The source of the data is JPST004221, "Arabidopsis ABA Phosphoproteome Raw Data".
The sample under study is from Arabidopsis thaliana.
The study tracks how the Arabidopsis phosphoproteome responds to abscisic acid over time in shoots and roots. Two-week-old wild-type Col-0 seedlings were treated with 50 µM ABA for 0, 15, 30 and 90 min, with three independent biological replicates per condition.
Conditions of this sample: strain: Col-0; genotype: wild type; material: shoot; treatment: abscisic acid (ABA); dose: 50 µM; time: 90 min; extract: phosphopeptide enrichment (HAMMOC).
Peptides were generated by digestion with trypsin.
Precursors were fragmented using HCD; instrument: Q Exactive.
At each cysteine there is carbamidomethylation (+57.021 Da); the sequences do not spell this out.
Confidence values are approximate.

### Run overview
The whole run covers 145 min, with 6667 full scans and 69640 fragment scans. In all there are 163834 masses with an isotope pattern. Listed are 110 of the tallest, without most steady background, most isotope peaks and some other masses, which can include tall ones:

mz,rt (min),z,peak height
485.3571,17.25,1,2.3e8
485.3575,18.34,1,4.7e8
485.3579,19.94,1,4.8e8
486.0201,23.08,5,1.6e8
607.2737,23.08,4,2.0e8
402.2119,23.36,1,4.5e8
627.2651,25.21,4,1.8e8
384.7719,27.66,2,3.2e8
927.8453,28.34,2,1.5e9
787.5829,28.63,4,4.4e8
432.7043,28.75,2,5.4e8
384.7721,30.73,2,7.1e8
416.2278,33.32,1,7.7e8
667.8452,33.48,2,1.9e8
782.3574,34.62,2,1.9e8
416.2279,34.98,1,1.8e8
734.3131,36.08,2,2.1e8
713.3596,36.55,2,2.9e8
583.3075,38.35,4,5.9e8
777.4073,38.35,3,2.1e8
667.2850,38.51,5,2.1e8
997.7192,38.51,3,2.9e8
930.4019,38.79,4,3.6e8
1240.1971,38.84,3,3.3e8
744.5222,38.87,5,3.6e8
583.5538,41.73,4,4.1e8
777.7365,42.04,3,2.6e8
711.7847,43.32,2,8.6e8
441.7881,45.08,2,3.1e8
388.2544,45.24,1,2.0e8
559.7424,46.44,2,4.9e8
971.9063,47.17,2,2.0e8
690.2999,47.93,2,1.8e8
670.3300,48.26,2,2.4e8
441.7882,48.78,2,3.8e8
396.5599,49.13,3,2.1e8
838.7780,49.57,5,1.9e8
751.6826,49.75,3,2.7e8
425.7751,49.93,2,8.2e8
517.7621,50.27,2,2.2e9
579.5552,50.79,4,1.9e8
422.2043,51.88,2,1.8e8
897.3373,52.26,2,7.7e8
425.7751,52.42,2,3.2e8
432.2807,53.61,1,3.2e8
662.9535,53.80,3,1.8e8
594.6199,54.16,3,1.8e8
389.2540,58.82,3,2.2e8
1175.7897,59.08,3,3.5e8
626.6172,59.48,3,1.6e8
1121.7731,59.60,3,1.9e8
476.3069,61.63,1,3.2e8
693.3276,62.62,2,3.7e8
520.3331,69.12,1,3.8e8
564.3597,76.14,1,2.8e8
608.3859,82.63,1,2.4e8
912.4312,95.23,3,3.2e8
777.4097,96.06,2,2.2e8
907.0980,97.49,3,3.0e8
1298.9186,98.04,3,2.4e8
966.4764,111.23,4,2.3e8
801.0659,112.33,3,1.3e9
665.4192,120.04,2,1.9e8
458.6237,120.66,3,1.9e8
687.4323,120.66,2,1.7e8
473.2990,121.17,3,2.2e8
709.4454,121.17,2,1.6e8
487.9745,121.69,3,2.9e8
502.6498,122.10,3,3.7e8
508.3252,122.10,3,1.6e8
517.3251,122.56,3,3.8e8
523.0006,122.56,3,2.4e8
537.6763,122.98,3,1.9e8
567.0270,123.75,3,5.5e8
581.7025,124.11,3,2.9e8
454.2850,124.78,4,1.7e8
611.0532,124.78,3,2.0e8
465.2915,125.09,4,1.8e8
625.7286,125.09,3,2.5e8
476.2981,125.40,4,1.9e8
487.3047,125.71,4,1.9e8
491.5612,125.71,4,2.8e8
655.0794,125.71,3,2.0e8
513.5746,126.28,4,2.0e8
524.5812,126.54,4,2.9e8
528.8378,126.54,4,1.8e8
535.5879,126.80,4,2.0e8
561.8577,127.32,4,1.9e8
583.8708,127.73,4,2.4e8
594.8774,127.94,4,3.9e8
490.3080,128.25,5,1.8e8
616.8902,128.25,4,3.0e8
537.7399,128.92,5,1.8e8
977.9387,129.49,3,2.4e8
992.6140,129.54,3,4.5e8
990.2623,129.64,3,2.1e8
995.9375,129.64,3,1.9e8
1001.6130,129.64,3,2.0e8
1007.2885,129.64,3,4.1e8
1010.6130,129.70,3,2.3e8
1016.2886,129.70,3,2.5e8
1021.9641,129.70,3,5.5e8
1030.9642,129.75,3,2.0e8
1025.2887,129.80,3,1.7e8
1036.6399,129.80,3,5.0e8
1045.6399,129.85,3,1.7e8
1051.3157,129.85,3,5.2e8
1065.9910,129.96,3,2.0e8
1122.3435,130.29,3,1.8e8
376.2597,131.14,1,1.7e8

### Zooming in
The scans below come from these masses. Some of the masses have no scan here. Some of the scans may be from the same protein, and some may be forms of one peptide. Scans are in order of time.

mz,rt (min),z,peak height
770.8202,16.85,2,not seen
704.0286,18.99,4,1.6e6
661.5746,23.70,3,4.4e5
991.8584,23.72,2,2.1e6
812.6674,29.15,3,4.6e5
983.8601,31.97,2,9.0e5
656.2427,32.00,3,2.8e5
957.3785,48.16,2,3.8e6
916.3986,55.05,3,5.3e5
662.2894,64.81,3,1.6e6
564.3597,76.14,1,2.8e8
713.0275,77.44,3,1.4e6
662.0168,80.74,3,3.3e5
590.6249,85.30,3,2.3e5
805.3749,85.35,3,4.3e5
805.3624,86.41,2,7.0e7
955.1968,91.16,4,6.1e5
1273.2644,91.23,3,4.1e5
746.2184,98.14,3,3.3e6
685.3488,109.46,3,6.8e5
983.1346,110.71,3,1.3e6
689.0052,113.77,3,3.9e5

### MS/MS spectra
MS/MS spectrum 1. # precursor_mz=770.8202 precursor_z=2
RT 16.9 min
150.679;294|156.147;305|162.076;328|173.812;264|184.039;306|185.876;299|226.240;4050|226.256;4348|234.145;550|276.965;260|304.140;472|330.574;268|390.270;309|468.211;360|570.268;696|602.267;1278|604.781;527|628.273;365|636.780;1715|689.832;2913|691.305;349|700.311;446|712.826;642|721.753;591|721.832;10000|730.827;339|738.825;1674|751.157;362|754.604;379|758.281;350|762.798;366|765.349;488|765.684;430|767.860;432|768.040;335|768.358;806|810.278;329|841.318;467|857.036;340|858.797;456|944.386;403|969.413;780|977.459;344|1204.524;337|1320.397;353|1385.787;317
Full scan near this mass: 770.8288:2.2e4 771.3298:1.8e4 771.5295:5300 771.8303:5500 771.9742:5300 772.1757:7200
Match: AVS[Phospho]PHKDEESM[Oxidation]SK [99%]
From: Protein ALWAYS EARLY 3 (ALY3, Q6A332)
Annotation: 721.832 is p-H3PO4^2+, 636.780 is y11-H3PO4^2+, 738.825 is p-CH4SO^2+, 602.267 is y10^2+, 969.413 is y8, 570.268 is y10-CH4SO^2+, 234.145 is y2, 841.318 is y7, 700.311 is b6, 944.386 is b8, 468.211 is y4

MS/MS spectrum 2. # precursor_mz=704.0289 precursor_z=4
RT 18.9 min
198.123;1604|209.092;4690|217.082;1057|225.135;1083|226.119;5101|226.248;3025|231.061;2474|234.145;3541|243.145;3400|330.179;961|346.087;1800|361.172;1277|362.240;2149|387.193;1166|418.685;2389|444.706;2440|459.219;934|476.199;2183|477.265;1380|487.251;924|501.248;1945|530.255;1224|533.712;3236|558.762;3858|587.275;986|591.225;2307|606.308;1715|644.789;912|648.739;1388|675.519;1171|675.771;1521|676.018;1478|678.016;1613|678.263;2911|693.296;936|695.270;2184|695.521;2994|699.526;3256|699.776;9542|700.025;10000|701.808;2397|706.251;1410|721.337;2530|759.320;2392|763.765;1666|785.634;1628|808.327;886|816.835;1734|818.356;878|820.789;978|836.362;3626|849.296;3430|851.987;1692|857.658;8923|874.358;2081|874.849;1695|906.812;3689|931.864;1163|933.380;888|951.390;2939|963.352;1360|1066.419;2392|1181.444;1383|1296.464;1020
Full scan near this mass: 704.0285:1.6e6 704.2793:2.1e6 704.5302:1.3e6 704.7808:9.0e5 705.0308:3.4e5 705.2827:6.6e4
Match: unassigned

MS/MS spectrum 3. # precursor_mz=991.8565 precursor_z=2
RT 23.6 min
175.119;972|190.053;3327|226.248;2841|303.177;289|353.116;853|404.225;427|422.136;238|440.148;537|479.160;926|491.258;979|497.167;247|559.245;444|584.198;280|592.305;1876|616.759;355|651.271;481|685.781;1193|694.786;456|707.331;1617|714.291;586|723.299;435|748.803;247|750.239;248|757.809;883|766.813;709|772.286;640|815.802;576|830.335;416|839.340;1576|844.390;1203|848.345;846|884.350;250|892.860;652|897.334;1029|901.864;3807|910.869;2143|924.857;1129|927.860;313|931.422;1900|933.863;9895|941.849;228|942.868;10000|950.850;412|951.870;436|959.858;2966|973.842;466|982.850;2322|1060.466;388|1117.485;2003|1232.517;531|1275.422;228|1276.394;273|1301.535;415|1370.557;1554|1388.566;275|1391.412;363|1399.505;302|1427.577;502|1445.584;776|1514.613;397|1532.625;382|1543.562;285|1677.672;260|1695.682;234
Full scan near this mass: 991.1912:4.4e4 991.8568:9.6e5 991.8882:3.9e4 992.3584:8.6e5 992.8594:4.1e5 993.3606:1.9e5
Match: [Acetyl]-M[Oxidation]YSGSS[Phospho]DGESHDTSTQR [99%]
From: Probable serine/threonine-protein phosphatase 2A regulatory subunit B'' subunit TON2 (TON2, Q9FEE2)
Annotation: 942.868 is p-H3PO4^2+, 190.053 is b1, 959.858 is p-CH4SO^2+, 982.850 is p-H2O^2+, 1117.485 is y10, 931.422 is y8, 592.305 is y5, 707.331 is y6, 844.390 is y7, 897.334 is y16^2+, 491.258 is y4, 175.119 is y1, 479.160 is b4-H2O, 353.116 is b2, 848.345 is y16-H3PO4^2+, 1445.584 is y14-H3PO4, 766.813 is y15-H3PO4^2+, 772.286 is y14^2+, 815.802 is y15^2+, 440.148 is b3, 1232.517 is y11, 651.271 is y12-H3PO4^2+, 694.786 is y13-H3PO4^2+, 559.245 is y10^2+, 723.299 is y14-H3PO4^2+, 404.225 is y3, 1301.535 is y12-H3PO4, 1060.466 is y9, 1532.625 is y15-H3PO4, 1391.412 is b12, 616.759 is y11^2+, 1399.505 is y12, 303.177 is y2, 1543.562 is y14, 584.198 is b5, 1388.566 is y13-H3PO4, 497.167 is b4, 422.136 is b3-H2O, 1695.682 is y16-H3PO4

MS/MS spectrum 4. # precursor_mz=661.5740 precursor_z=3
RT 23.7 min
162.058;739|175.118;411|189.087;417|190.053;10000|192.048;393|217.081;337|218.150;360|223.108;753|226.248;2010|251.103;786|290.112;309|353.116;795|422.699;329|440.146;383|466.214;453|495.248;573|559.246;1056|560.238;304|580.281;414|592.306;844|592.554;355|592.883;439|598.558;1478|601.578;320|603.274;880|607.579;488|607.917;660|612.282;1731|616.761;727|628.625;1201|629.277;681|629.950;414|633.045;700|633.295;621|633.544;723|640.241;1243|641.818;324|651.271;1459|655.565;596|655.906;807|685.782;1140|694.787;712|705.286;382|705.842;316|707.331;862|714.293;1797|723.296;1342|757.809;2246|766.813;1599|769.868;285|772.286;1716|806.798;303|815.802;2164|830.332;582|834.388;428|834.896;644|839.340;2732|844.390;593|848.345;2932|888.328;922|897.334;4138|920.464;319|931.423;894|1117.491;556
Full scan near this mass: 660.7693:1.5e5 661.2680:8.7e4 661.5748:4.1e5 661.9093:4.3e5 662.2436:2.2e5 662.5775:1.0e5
Same neutral mass as scan 3, at another charge and at about the same time. The peaks in common include that scan's y7, y8, y10, y10^2+, y11^2+, y14^2+, y15^2+ and y16^2+.
Match: [Acetyl]-M[Oxidation]YSGSS[Phospho]DGESHDTSTQR [90%]; else [Acetyl]-M[Oxidation]YSGS[Phospho]SDGESHDTSTQR [10%]
From: Probable serine/threonine-protein phosphatase 2A regulatory subunit B'' subunit TON2 (TON2, Q9FEE2)
Annotation (best match): 190.053 is b1, 897.334 is y16^2+, 848.345 is y16-H3PO4^2+, 815.802 is y15^2+, 772.286 is y14^2+, 766.813 is y15-H3PO4^2+, 598.558 is y16^3+, 651.271 is y12-H3PO4^2+, 723.296 is y14-H3PO4^2+, 640.241 is p-CH4SO^3+, 559.246 is y10^2+, 888.328 is y16-H2O^2+, 931.423 is y8, 707.331 is y6, 592.306 is y5, 353.116 is b2, 251.103 is YS internal, 223.108 is YS-CO internal, 162.058 is a1, 616.761 is y11^2+, 694.787 is y13-H3PO4^2+, 655.565 is p-H2O^3+, 844.390 is y7, 1117.491 is y10, 466.214 is y8^2+, 189.087 is TS internal, 175.118 is y1, 440.146 is b3, 217.081 is ES internal, 422.699 is y7^2+, 806.798 is y15-H2O^2+

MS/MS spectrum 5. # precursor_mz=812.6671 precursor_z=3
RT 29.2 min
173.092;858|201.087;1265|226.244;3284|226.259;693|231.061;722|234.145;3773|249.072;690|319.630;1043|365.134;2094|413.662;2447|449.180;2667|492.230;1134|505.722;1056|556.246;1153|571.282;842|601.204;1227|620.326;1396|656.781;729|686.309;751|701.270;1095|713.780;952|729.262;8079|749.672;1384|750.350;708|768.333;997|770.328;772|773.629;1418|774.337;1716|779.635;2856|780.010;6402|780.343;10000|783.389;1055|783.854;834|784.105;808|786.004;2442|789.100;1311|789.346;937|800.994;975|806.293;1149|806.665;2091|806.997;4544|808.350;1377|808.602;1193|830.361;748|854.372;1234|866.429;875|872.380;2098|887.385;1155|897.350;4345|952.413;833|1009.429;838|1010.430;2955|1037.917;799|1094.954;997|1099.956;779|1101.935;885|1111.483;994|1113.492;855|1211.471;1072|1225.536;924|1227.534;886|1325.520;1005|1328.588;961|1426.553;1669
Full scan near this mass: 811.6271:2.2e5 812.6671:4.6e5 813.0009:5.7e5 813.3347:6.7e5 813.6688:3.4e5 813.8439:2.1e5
Match: VAAM[Oxidation]QHENAY[Phospho]NTTKS[Phospho]DTNHK [40%]; else VAAM[Oxidation]QHENAY[Phospho]NTTKSDT[Phospho]NHK [10%]
From: QWRF motif-containing protein 2 (AN1_LOCUS4106, A0A654EIH3), if the peptide is right
Annotation (best match): 780.343 is p-H3PO4^3+ M+1, 780.010 is p-H3PO4^3+, 806.997 is p-NH3^3+, 1010.430 is y8, 806.665 is p-H2O^3+, 1426.553 is b12, 556.246 is y9^2+, 1211.471 is b10, 505.722 is y8^2+, 1111.483 is y9, 713.780 is b12^2+, 1225.536 is y10

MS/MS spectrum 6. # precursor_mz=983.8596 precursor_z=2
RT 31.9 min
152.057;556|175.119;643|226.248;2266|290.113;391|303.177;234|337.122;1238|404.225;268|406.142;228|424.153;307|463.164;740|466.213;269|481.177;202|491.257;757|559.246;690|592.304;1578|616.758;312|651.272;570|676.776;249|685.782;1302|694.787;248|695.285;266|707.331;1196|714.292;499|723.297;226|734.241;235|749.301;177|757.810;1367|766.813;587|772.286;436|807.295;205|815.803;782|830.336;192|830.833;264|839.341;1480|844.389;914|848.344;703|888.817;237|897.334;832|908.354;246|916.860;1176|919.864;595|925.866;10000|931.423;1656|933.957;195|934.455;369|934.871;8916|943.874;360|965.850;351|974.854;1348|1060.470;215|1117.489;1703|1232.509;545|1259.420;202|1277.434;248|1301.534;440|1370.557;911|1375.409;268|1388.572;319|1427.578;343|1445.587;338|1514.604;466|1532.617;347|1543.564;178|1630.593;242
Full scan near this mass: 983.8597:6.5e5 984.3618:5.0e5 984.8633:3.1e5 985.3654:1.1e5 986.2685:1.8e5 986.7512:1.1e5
Against scan 3, the neutral mass is about 15.99 Da lighter. Recurring here: that scan's y10, y10^2+, y11, y11^2+, y14, y14^2+, y15^2+ and y16^2+. Shifted by that mass: scan 3's b2 to 337.122, b3 to 424.153, b4 to 481.177, b12 to 1375.409.
Match: [Acetyl]-MYSGSS[Phospho]DGESHDTSTQR [95%]
From: Probable serine/threonine-protein phosphatase 2A regulatory subunit B'' subunit TON2 (TON2, Q9FEE2)
Annotation: 934.871 is p-H3PO4^2+, 1117.489 is y10, 931.423 is y8, 592.304 is y5, 974.854 is p-H2O^2+, 337.122 is b2, 707.331 is y6, 844.389 is y7, 897.334 is y16^2+, 815.803 is y15^2+, 491.257 is y4, 463.164 is b4-H2O, 848.344 is y16-H3PO4^2+, 559.246 is y10^2+, 175.119 is y1, 766.813 is y15-H3PO4^2+, 651.272 is y12-H3PO4^2+, 1232.509 is y11, 1301.534 is y12-H3PO4, 772.286 is y14^2+, 1532.617 is y15-H3PO4, 1445.587 is y14-H3PO4, 1388.572 is y13-H3PO4, 616.758 is y11^2+, 424.153 is b3, 466.213 is y8^2+, 404.225 is y3, 1375.409 is b12, 695.285 is y13-H3PO4^2+ M+1, 1277.434 is b12-H3PO4, 694.787 is y13-H3PO4^2+, 1630.593 is y15, 888.817 is y16-NH3^2+, 303.177 is y2, 406.142 is b3-H2O, 723.297 is y14-H3PO4^2+, 1060.470 is y9, 807.295 is y15-NH3^2+, 481.177 is b4, 1543.564 is y14

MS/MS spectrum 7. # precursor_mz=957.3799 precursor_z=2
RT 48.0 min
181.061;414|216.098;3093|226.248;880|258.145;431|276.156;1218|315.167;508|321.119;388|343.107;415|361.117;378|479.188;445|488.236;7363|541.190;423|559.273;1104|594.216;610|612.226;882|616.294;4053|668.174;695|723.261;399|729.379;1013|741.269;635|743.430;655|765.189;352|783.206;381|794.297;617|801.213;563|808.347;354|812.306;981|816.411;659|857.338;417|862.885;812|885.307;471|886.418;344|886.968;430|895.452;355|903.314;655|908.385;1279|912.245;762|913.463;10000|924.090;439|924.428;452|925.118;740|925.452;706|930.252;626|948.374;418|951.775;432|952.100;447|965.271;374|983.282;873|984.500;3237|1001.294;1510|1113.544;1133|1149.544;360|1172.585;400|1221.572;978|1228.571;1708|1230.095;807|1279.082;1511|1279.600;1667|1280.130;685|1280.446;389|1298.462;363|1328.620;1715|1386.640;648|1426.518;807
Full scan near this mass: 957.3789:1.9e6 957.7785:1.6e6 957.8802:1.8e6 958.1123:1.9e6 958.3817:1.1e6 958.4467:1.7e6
Match: EACS[Phospho]GTDEAPSLGAPDEK [99%]
From: Protein ALWAYS EARLY 3 (ALY3, Q6A332)
Annotation: 913.463 is y9, 488.236 is y4, 616.294 is y6, 984.500 is y10, 1228.571 is y12, 1001.294 is b9, 908.385 is p-H3PO4^2+, 276.156 is y2, 1113.544 is y11, 559.273 is y5, 729.379 is y7, 983.282 is b9-H2O, 1426.518 is b14, 912.245 is b8-H2O, 668.174 is b6-H2O, 816.411 is y8, 903.314 is b9-H3PO4, 1386.640 is y14, 930.252 is b8, 801.213 is b7, 258.145 is y2-H2O, 948.374 is p-H2O^2+, 857.338 is y16^2+, 343.107 is b3-H2O, 1280.446 is b12-H2O, 783.206 is b7-H2O, 361.117 is b3, 1298.462 is b12, 895.452 is y9-H2O, 808.347 is y16-H3PO4^2+

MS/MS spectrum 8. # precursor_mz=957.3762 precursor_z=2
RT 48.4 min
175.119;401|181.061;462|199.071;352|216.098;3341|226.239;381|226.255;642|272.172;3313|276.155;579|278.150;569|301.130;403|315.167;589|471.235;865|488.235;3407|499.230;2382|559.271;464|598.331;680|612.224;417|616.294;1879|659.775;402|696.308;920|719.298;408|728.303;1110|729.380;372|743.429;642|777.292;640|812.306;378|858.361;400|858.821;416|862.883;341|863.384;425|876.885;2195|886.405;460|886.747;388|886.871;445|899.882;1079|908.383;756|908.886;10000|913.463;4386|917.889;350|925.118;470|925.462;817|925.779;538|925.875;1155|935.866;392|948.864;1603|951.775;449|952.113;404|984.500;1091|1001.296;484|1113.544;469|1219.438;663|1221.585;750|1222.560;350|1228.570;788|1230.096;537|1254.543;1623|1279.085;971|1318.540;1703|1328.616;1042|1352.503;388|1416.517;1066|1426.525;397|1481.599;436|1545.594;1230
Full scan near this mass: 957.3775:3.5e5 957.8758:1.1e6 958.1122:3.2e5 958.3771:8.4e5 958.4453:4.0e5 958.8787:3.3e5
The same precursor as scan 7 and at about the same time. The peaks in common include that scan's y4, y5, y6, y7, y9, y10, y11 and y12.
Match: EACS[Phospho]GTDEAPSLGAPDEK [85%]; else EACSGT[Phospho]DEAPSLGAPDEK [15%]
From: Protein ALWAYS EARLY 3 (ALY3, Q6A332)
Annotation (best match): 913.463 is y9, 488.235 is y4, 616.294 is y6, 948.864 is p-NH3^2+, 984.500 is y10, 1228.570 is y12, 908.383 is p-H3PO4^2+, 276.155 is y2, 1001.296 is b9, 1113.544 is y11, 559.271 is y5, 1426.525 is b14, 729.380 is y7

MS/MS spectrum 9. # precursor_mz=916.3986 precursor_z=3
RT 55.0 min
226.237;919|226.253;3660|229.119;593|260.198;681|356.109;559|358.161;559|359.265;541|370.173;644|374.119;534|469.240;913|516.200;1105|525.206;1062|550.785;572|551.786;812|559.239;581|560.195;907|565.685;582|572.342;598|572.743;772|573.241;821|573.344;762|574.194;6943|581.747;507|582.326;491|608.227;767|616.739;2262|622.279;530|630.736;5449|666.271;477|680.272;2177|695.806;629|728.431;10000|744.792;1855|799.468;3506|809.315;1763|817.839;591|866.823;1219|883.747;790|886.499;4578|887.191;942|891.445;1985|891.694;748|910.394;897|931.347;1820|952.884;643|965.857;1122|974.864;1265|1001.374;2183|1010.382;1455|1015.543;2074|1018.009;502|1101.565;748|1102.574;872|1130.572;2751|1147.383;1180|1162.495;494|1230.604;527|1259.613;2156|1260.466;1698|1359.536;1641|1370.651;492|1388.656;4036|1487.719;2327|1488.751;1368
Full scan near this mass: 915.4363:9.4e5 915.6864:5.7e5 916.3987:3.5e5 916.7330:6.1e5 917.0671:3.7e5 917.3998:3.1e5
Match: SHDHTS[Phospho]SSNNIVEEDESAPSNAVIK [25%]; else SHDHTSS[Phospho]SNNIVEEDESAPSNAVIK [20%]; else SHDHT[Phospho]SSSNNIVEEDESAPSNAVIK [15%]; else SHDHTSSS[Phospho]NNIVEEDESAPSNAVIK [15%]
From: Protein ALWAYS EARLY 3 (ALY3, Q6A332), if the peptide is right
Annotation (best match): 728.431 is y7, 574.194 is b10^2+, 630.736 is b11^2+, 886.499 is y9, 1388.656 is y13, 799.468 is y8, 1130.572 is y11, 1487.719 is y14, 1001.374 is b18-H2O^2+, 680.272 is b12^2+, 1259.613 is y12, 1015.543 is y10, 744.792 is b13^2+, 931.347 is b16^2+, 809.315 is b14^2+, 1260.466 is b11, 1359.536 is b12, 1010.382 is b18^2+, 974.864 is b17^2+, 866.823 is b15^2+, 1147.383 is b10, 965.857 is b17-H2O^2+, 525.206 is b10-H3PO4^2+, 469.240 is PSNAV internal, 910.394 is p-H2O^3+, 883.747 is p-H3PO4^3+, 260.198 is y2, 370.173 is APSN internal, 695.806 is b13-H3PO4^2+, 229.119 is VE internal, 817.839 is b15-H3PO4^2+, 565.685 is b10-NH3^2+, 358.161 is VEE internal, 356.109 is EED-H2O internal, 359.265 is y3, 374.119 is EED internal, 581.747 is b11-H3PO4^2+, 1162.495 is b11-H3PO4, 1370.651 is y13-H2O, 582.326 is PSNAVI internal

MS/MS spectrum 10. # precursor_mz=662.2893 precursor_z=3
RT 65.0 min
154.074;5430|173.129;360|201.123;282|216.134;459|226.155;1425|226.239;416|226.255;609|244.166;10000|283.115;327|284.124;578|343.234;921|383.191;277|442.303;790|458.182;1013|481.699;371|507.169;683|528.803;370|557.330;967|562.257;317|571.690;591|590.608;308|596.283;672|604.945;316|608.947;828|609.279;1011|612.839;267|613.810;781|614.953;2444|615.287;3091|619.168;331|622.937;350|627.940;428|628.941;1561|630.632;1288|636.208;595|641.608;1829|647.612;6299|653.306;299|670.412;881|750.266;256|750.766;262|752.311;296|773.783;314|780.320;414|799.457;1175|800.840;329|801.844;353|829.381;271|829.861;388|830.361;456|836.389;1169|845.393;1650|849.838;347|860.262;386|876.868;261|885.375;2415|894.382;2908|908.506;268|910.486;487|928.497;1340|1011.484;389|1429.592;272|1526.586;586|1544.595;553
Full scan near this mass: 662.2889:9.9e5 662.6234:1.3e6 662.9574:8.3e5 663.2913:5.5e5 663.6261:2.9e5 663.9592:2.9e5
Match: unidentified

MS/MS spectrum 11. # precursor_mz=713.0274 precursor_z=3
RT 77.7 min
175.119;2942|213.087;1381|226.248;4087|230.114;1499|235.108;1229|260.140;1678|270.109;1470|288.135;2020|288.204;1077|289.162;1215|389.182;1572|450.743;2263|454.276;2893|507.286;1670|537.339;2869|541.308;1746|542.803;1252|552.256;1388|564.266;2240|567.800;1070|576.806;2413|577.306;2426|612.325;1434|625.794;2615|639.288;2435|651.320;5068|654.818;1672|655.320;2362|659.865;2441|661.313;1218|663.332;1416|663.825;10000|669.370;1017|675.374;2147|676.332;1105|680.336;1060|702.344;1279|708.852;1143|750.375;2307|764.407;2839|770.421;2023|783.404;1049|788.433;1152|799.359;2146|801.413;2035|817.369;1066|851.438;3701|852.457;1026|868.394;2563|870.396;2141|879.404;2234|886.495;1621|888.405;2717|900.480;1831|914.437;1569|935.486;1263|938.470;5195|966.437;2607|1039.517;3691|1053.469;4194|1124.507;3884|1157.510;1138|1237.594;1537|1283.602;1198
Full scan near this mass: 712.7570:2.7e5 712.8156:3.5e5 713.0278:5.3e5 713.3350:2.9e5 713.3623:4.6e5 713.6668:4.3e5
Match: ASQASSVAVVLASSESVSNESK [90%]
From: Leucine aminopeptidase 2, chloroplastic (LAP2, Q944P7)
Annotation: 1053.469 is y10, 1124.507 is y11, 966.437 is y9, 564.266 is y5, 879.404 is y8, 801.413 is b9, 900.480 is b10, 1237.594 is y12, 230.114 is y4-H2O^2+, 270.109 is b3-NH3, 663.332 is y6, 702.344 is b8, 783.404 is b9-H2O

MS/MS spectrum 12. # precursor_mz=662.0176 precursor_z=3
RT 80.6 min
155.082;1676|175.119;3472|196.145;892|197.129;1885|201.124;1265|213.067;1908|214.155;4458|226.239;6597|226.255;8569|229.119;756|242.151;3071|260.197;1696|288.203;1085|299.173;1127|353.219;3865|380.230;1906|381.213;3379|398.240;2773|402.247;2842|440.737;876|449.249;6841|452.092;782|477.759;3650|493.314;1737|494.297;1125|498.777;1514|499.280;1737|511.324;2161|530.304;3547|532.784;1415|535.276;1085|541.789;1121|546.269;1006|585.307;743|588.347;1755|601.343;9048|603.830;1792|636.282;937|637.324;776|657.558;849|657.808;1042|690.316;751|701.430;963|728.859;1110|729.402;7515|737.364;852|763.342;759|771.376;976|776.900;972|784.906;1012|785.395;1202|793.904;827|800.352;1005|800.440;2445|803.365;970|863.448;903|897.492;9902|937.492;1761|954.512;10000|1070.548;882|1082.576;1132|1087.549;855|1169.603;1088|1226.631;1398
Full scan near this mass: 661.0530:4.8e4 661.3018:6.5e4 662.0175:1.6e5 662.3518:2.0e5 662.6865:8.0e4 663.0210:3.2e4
Match: QIGVIGW[Trp->Kynurenin]GSQGPAQAQNLR [85%]
From: Ketol-acid reductoisomerase, chloroplastic (At3g58610, Q05758)
Annotation: 954.512 is y9, 897.492 is y8, 601.343 is y5, 729.402 is y6, 449.249 is y8^2+, 214.155 is a2, 477.759 is y9^2+, 530.304 is y4, 175.119 is y1, 381.213 is b4-NH3, 242.151 is b2, 402.247 is y3, 398.240 is b4, 800.440 is y7, 511.324 is b5, 380.230 is b4-H2O, 937.492 is y9-NH3, 493.314 is b5-H2O, 155.082 is GP internal, 1226.631 is y12, 785.395 is y15-NH3^2+, 1082.576 is y10, 299.173 is b3, 494.297 is b5-NH3, 541.789 is y10^2+, 1169.603 is y11, 288.203 is y2, 784.906 is y15-H2O^2+, 440.737 is y8-NH3^2+, 1087.549 is b11, 737.364 is y14^2+, 793.904 is y15^2+, 585.307 is y11^2+

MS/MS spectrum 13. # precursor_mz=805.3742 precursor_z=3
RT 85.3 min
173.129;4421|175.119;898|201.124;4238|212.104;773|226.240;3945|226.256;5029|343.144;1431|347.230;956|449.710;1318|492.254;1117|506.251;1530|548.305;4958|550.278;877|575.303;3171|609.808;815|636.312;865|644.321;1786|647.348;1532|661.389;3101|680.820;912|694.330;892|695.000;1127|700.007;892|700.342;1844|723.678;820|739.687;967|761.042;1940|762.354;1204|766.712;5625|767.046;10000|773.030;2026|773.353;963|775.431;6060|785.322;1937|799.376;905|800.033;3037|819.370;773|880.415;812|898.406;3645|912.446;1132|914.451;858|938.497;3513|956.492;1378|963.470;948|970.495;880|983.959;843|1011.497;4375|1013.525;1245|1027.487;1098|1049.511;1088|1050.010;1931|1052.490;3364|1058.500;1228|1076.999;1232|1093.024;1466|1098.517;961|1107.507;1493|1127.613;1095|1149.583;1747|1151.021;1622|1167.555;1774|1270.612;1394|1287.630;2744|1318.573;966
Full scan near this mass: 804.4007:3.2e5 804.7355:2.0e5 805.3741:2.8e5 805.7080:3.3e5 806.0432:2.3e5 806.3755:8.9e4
Match: LSCETGHLLSS[Phospho]PNYNISNSLK [98%]
From: Protein ALWAYS EARLY 3 (ALY3, Q6A332)
Annotation: 775.431 is y7, 548.305 is y5, 173.129 is a2, 1011.497 is b9, 201.124 is b2, 898.406 is b8, 938.497 is y8, 575.303 is y10^2+, 661.389 is y6, 785.322 is b7, 1167.555 is b11-H3PO4, 1149.583 is y10, 1151.021 is y20^2+, 506.251 is b9^2+, 1107.507 is y19^2+, 343.144 is b3-H2O, 449.710 is b8^2+, 1058.500 is y19-H3PO4^2+, 912.446 is y16^2+, 1027.487 is y18^2+, 1098.517 is b10, 347.230 is y3, 799.376 is p-H2O^3+, 609.808 is y11-H3PO4^2+, 212.104 is PN internal

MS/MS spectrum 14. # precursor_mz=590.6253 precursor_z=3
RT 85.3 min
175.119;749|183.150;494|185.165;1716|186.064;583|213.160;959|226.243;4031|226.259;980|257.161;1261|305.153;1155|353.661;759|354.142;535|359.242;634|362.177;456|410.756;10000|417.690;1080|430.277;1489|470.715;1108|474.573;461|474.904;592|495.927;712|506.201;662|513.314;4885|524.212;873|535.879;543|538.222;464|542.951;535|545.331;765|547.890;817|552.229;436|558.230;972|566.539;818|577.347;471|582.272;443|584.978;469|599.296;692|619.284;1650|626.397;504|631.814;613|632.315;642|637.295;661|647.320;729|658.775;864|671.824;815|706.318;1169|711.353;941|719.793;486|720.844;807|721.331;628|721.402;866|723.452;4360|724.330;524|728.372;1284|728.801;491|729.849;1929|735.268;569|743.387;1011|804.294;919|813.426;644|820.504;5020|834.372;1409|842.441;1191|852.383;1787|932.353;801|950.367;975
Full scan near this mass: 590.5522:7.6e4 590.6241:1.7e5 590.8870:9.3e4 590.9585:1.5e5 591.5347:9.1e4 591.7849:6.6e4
Match: [Acetyl]-STHS[Phospho]SISQPPLPLAGR [50%]; else [Acetyl]-STHSS[Phospho]ISQPPLPLAGR [35%]; else [Acetyl]-S[Phospho]THSSISQPPLPLAGR [10%]; else [Acetyl]-ST[Phospho]HSSISQPPLPLAGR [5%]
From: NADPH-dependent aldehyde reductase-like protein, chloroplastic (At3g03980, Q9SQR4)
Annotation (best match): 410.756 is y8^2+, 820.504 is y8, 513.314 is y5, 723.452 is y7, 852.383 is b8-H3PO4, 257.161 is y5^2+, 950.367 is b8, 804.294 is b7-H2O, 524.212 is b9^2+, 721.402 is y14-H3PO4^2+, 932.353 is b8-H2O, 175.119 is y1, 637.295 is b6-H3PO4, 735.268 is b6, 724.330 is b7-H3PO4, 626.397 is y6

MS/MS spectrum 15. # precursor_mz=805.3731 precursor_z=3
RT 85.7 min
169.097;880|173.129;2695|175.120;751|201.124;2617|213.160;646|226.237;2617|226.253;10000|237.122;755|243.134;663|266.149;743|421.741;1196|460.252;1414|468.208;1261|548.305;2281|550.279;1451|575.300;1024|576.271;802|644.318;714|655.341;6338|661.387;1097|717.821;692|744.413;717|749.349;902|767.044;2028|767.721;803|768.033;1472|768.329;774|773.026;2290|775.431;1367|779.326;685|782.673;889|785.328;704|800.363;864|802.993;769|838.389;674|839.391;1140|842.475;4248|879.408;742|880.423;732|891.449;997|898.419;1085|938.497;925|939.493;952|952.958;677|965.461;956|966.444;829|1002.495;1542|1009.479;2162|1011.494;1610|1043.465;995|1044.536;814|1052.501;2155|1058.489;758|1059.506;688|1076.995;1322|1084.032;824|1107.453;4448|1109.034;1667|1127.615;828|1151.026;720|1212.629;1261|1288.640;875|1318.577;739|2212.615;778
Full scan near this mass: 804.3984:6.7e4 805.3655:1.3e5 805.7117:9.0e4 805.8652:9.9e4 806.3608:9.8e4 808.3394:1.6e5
The same precursor as scan 13 and at about the same time. The peaks in common include that scan's b8, b9, y5, y6, y7, y8, y10^2+ and y20^2+.
Match: LSCETGHLLSS[Phospho]PNYNISNSLK [75%]; else LSCETGHLLS[Phospho]SPNYNISNSLK [25%]
From: Protein ALWAYS EARLY 3 (ALY3, Q6A332)
Annotation (best match): 173.129 is a2, 201.124 is b2, 548.305 is y5, 1011.494 is b9, 775.431 is y7, 661.387 is y6, 898.419 is b8, 575.300 is y10^2+, 939.493 is y8 M+1, 938.497 is y8, 1151.026 is y20^2+, 785.328 is b7

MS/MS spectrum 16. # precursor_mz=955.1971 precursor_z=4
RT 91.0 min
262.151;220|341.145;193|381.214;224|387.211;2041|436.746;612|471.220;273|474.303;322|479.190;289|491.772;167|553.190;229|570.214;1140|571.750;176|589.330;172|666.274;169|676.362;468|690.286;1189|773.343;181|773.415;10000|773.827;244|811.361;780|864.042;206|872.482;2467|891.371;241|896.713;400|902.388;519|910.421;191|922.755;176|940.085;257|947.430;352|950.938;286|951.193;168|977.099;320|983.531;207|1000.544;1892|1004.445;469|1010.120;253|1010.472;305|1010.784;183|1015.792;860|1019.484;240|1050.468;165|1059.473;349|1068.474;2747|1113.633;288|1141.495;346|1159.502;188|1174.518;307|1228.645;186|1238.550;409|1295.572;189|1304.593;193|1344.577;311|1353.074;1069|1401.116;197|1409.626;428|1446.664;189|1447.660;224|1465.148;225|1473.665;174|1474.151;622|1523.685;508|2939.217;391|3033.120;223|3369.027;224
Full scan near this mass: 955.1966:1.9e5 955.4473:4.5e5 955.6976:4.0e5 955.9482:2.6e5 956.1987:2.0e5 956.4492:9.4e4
Match: LPST[Phospho]PNPPSSTPANDSHLNQPDQNDLQVPSDLVSR [55%]; else LPS[Phospho]TPNPPSSTPANDSHLNQPDQNDLQVPSDLVSR [40%]
From: Protein ALWAYS EARLY 3 (ALY3, Q6A332)
Annotation (best match): 773.415 is y7, 1068.474 is b20^2+, 872.482 is y8, 387.211 is y7^2+, 1000.544 is y9, 690.286 is b6, 570.214 is PDQND internal, 1353.074 is b25^2+, 436.746 is y8^2+, 1004.445 is b19^2+, 676.362 is y6, 1409.626 is b26^2+, 1238.550 is b23^2+, 947.430 is b18^2+, 1059.473 is b20-H2O^2+, 1141.495 is b11-H2O, 474.303 is y4, 1344.577 is b25-NH3^2+, 1174.518 is b22^2+, 479.190 is b4, 1113.633 is y10, 950.938 is p-NH3^4+, 471.220 is QNDL internal, 1019.484 is b20-H3PO4^2+, 1465.148 is b27-NH3^2+, 381.214 is b4-H3PO4, 262.151 is y2, 1401.116 is b26-NH3^2+, 341.145 is QPD internal, 1295.572 is b24^2+, 1159.502 is b11, 1228.645 is y11, 589.330 is y5, 951.193 is p-NH3^4+ M+1, 491.772 is y9-H2O^2+

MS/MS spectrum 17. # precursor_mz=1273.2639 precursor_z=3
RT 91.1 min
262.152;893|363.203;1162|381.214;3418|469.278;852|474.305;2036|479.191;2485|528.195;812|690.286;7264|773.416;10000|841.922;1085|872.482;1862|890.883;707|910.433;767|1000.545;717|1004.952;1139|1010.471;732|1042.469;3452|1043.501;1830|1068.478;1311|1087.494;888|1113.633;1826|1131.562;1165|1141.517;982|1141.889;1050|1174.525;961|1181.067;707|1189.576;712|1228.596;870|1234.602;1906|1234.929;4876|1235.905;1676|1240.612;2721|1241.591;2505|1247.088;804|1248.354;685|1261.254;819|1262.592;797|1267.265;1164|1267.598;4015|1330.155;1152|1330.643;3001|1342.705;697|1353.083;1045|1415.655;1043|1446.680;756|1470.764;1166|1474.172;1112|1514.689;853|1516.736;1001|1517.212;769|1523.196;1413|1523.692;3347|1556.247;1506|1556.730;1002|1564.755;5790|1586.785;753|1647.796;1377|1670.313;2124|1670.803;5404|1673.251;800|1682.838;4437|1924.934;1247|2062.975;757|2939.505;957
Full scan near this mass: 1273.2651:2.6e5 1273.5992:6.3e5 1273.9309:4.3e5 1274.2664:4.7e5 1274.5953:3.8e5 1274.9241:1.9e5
Match: LPS[Phospho]TPNPPSSTPANDSHLNQPDQNDLQVPSDLVSR [45%]; else LPST[Phospho]PNPPSSTPANDSHLNQPDQNDLQVPSDLVSR [45%]
From: Protein ALWAYS EARLY 3 (ALY3, Q6A332)
Annotation (best match): 773.416 is y7, 690.286 is b6, 1564.755 is y29^2+, 1670.803 is y31^2+ M+1, 1682.838 is y15, 1267.598 is p-NH3^3+, 381.214 is b4-H3PO4, 1523.692 is b28^2+ M+1, 1240.612 is p-H3PO4^3+, 479.191 is b4, 1670.313 is y31^2+, 474.305 is y4, 872.482 is y8, 1113.633 is y10, 1556.247 is y29-NH3^2+, 1523.196 is b28^2+, 1068.478 is b20^2+, 1924.934 is y17, 1470.764 is y13, 1131.562 is y20^2+, 1267.265 is p-H2O^3+, 1330.155 is y24^2+, 841.922 is y15^2+, 1353.083 is b25^2+, 1415.655 is y26-NH3^2+, 1174.525 is b22^2+, 262.152 is y2, 1514.689 is b28-NH3^2+, 1000.545 is y9, 890.883 is b17^2+, 1342.705 is y12

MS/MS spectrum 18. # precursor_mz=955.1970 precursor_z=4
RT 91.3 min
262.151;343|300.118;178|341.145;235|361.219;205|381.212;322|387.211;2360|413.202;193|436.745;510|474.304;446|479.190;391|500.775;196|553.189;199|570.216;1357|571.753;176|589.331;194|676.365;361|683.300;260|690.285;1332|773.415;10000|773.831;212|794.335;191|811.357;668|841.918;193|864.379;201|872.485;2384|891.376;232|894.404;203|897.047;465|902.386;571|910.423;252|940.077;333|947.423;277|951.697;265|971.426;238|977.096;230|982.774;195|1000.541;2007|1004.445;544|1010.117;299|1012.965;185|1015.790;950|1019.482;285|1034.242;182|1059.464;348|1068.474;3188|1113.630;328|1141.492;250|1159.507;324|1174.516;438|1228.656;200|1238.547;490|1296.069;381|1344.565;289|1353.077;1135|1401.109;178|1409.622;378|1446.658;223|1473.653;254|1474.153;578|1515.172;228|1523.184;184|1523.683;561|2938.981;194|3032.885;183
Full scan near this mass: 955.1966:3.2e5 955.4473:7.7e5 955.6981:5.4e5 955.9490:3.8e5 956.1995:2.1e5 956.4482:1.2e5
Match: LPST[Phospho]PNPPSSTPANDSHLNQPDQNDLQVPSDLVSR [55%]; else LPS[Phospho]TPNPPSSTPANDSHLNQPDQNDLQVPSDLVSR [40%]
From: Protein ALWAYS EARLY 3 (ALY3, Q6A332)
Annotation (best match): 773.415 is y7, 1068.474 is b20^2+, 872.485 is y8, 387.211 is y7^2+, 1000.541 is y9, 570.216 is PDQND internal, 690.285 is b6, 1353.077 is b25^2+, 1474.153 is b27^2+ M+1, 1523.683 is b28^2+ M+1, 1004.445 is b19^2+, 436.745 is y8^2+, 1238.547 is b23^2+, 474.304 is y4, 1174.516 is b22^2+, 479.190 is b4, 1409.622 is b26^2+, 676.365 is y6, 1059.464 is b20-H2O^2+, 262.151 is y2, 1113.630 is y10, 1159.507 is b11, 381.212 is b4-H3PO4, 1344.565 is b25-NH3^2+, 1019.482 is b20-H3PO4^2+, 947.423 is b18^2+, 683.300 is PDQNDL internal, 1473.653 is b27^2+, 1141.492 is b11-H2O, 971.426 is b9, 341.145 is QPD internal, 361.219 is y3, 1228.656 is y11, 500.775 is y9^2+, 589.331 is y5, 413.202 is PSDL internal, 841.918 is y15^2+, 1523.184 is b28^2+, 1401.109 is b26-NH3^2+, 300.118 is PSD internal

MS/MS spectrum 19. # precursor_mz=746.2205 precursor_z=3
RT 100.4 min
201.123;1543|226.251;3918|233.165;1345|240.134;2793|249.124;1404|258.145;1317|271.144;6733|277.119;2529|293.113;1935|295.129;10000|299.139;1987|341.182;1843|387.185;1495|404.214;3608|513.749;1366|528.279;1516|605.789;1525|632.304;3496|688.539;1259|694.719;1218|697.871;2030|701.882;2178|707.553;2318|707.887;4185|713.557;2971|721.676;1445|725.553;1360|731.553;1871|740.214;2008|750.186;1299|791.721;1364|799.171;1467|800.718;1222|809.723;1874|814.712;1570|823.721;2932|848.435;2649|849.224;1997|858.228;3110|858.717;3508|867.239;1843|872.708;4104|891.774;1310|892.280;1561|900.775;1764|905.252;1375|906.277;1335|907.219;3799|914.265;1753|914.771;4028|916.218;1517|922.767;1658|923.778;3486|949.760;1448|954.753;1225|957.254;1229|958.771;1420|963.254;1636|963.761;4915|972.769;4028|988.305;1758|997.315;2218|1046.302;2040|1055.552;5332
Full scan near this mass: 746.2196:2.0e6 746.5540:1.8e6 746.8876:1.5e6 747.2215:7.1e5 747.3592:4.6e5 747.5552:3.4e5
Match: no peptide assigned

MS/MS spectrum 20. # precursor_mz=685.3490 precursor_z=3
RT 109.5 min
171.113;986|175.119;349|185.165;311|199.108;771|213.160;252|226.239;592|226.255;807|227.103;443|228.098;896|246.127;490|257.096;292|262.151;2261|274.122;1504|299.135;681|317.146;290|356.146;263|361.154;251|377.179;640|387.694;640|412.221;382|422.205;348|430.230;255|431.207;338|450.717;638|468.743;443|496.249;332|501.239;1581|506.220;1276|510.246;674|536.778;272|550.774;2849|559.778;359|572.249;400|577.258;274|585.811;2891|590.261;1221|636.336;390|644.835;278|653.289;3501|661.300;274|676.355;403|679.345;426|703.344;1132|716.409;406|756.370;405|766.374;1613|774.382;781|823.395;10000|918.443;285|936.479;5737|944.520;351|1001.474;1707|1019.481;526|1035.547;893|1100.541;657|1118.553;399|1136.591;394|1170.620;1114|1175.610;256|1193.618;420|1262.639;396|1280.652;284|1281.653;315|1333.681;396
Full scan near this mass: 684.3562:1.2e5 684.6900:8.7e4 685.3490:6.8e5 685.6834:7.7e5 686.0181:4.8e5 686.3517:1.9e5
Match: LCSASAIASGTVLGLFEDSR [99%]
From: Leucine aminopeptidase 2, chloroplastic (LAP2, Q944P7)
Annotation: 823.395 is y7, 936.479 is y8, 653.289 is y5, 262.151 is y2, 1001.474 is b11-H2O, 766.374 is y6, 274.122 is b2, 506.220 is y4, 590.261 is b6, 703.344 is b7, 171.113 is LG internal, 1035.547 is y9, 774.382 is b8, 1100.541 is b12-H2O, 377.179 is y3, 1019.481 is b11, 246.127 is a2, 468.743 is y8^2+, 679.345 is p-H2O^3+, 1193.618 is y11, 756.370 is b8-H2O, 572.249 is b6-H2O, 1118.553 is b12, 1262.639 is y12-H2O, 1333.681 is y13-H2O, 1136.591 is y10, 175.119 is y1, 1281.653 is y12 M+1, 185.165 is VL-CO internal, 317.146 is SASA internal, 918.443 is b10, 1280.652 is y12, 1175.610 is y11-H2O, 213.160 is VL internal, 361.154 is b3

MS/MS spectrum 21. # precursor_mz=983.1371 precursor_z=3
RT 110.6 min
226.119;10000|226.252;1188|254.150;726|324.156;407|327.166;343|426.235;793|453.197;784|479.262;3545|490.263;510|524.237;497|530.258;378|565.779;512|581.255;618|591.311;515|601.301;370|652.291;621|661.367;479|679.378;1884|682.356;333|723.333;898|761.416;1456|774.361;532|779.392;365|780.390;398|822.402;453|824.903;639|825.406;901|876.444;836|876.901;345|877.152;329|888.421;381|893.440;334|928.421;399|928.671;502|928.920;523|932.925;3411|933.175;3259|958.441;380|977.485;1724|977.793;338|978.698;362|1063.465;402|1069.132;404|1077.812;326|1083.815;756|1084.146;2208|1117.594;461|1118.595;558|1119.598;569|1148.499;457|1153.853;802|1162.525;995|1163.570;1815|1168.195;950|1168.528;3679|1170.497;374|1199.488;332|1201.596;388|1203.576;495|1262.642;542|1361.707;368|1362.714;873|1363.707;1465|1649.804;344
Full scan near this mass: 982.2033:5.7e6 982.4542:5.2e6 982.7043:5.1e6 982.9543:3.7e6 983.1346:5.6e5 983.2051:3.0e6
Match: GHSYSEIINESVIESVDSLNPFM[Oxidation]HAR [60%]
From: Ketol-acid reductoisomerase, chloroplastic (At3g58610, Q05758), if the peptide is right
Annotation: 774.361 is y6, 1203.576 is y10, 888.421 is y7, 530.258 is y4

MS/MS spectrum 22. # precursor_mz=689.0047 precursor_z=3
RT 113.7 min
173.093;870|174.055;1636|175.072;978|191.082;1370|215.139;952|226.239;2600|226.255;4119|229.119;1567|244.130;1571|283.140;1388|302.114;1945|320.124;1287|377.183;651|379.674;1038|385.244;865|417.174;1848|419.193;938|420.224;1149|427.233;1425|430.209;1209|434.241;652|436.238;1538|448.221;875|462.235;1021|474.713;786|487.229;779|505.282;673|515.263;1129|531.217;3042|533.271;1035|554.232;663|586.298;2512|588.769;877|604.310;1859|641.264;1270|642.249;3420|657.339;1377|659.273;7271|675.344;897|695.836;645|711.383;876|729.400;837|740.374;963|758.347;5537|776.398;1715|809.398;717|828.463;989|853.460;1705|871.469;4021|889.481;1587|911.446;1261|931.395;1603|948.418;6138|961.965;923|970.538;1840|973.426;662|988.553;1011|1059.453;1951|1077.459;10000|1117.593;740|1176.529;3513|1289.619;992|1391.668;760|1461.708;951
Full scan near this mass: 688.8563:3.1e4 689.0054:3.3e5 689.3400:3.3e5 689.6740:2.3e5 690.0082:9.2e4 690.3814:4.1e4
Match: AATGFGVATLVEW[Trp->Kynurenin]VQNHSSS [90%]
From: Leucine aminopeptidase 2, chloroplastic (LAP2, Q944P7)
Annotation: 1077.459 is y9, 659.273 is y6, 948.418 is y8, 758.347 is y7, 871.469 is b10-H2O, 1176.529 is y10, 642.249 is y6-NH3, 531.217 is y5, 586.298 is b7-H2O, 1059.453 is y9-H2O, 302.114 is EW[Trp->Kynurenin]-H2O internal, 604.310 is b7, 417.174 is y4, 970.538 is b11-H2O, 776.398 is b9, 931.395 is y8-NH3, 889.481 is b10, 244.130 is b3, 229.119 is VE internal, 283.140 is b4-H2O, 657.339 is b8-H2O, 320.124 is EW[Trp->Kynurenin] internal, 641.264 is y6-H2O, 911.446 is y17^2+, 430.209 is b5-H2O, 420.224 is a5, 379.674 is y7^2+, 988.553 is b11, 1289.619 is y11, 175.072 is y2-H2O, 215.139 is TL internal, 1461.708 is y13, 419.193 is VEW[Trp->Kynurenin] internal, 961.965 is y18^2+, 675.344 is b8, 588.769 is y10^2+, 448.221 is b5, 173.093 is AT internal, 385.244 is VATL internal, 474.713 is y8^2+, 487.229 is b6-H2O, 1117.593 is b12, 809.398 is y15^2+, 377.183 is ATGF internal, 695.836 is y12^2+

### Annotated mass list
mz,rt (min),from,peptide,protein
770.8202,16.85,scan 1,AVS[Phospho]PHKDEESM[Oxidation]SK,ALY3
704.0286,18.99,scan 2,unassigned,-
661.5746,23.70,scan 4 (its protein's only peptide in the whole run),[Acetyl]-M[Oxidation]YSGSS[Phospho]DGESHDTSTQR (site uncertain),TON2 (rests on one peptide)
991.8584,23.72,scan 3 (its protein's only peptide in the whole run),[Acetyl]-M[Oxidation]YSGSS[Phospho]DGESHDTSTQR,TON2 (rests on one peptide)
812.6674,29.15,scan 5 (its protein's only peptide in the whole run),VAAM[Oxidation]QHENAY[Phospho]NTTKS[Phospho]DTNHK (only a guess),"QWRF motif-containing protein 2 (A0A654EIH3), if the peptide is right (rests on one peptide)"
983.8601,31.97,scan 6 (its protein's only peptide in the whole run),[Acetyl]-MYSGSS[Phospho]DGESHDTSTQR,TON2 (rests on one peptide)
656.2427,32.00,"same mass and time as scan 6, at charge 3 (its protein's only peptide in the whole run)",[Acetyl]-MYSGSS[Phospho]DGESHDTSTQR,TON2 (rests on one peptide)
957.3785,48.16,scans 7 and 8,EACS[Phospho]GTDEAPSLGAPDEK,ALY3
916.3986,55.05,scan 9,SHDHTS[Phospho]SSNNIVEEDESAPSNAVIK (only a guess),"ALY3, if the peptide is right"
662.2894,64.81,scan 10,unassigned,-
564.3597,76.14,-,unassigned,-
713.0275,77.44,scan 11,ASQASSVAVVLASSESVSNESK,LAP2
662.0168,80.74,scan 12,QIGVIGW[Trp->Kynurenin]GSQGPAQAQNLR,At3g58610
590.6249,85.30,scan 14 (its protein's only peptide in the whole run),[Acetyl]-STHS[Phospho]SISQPPLPLAGR (site uncertain),At3g03980 (rests on one peptide)
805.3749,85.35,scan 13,LSCETGHLLSS[Phospho]PNYNISNSLK,ALY3
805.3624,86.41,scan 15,LSCETGHLLSS[Phospho]PNYNISNSLK (site uncertain),ALY3
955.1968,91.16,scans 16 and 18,LPST[Phospho]PNPPSSTPANDSHLNQPDQNDLQVPSDLVSR (site uncertain),ALY3
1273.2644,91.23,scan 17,LPS[Phospho]TPNPPSSTPANDSHLNQPDQNDLQVPSDLVSR (site uncertain),ALY3
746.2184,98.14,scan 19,unassigned,-
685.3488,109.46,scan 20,LCSASAIASGTVLGLFEDSR,LAP2
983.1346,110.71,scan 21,GHSYSEIINESVIESVDSLNPFM[Oxidation]HAR (uncertain),"At3g58610, if the peptide is right"
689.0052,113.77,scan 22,AATGFGVATLVEW[Trp->Kynurenin]VQNHSSS,LAP2

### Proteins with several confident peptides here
- Scans 1, 7, 8, 13, 15, 16, 17 and 18: 4 peptides of Protein ALWAYS EARLY 3 (ALY3, Q6A332). These scans cover residues 19-31, 336-353, 792-812 and 1035-1069 of its 1132 residues. Scan 9 may belong here too.
- Scans 11, 20 and 22: 3 peptides of Leucine aminopeptidase 2, chloroplastic (LAP2, Q944P7). These scans cover residues 186-227 and 564-583 of its 583 residues.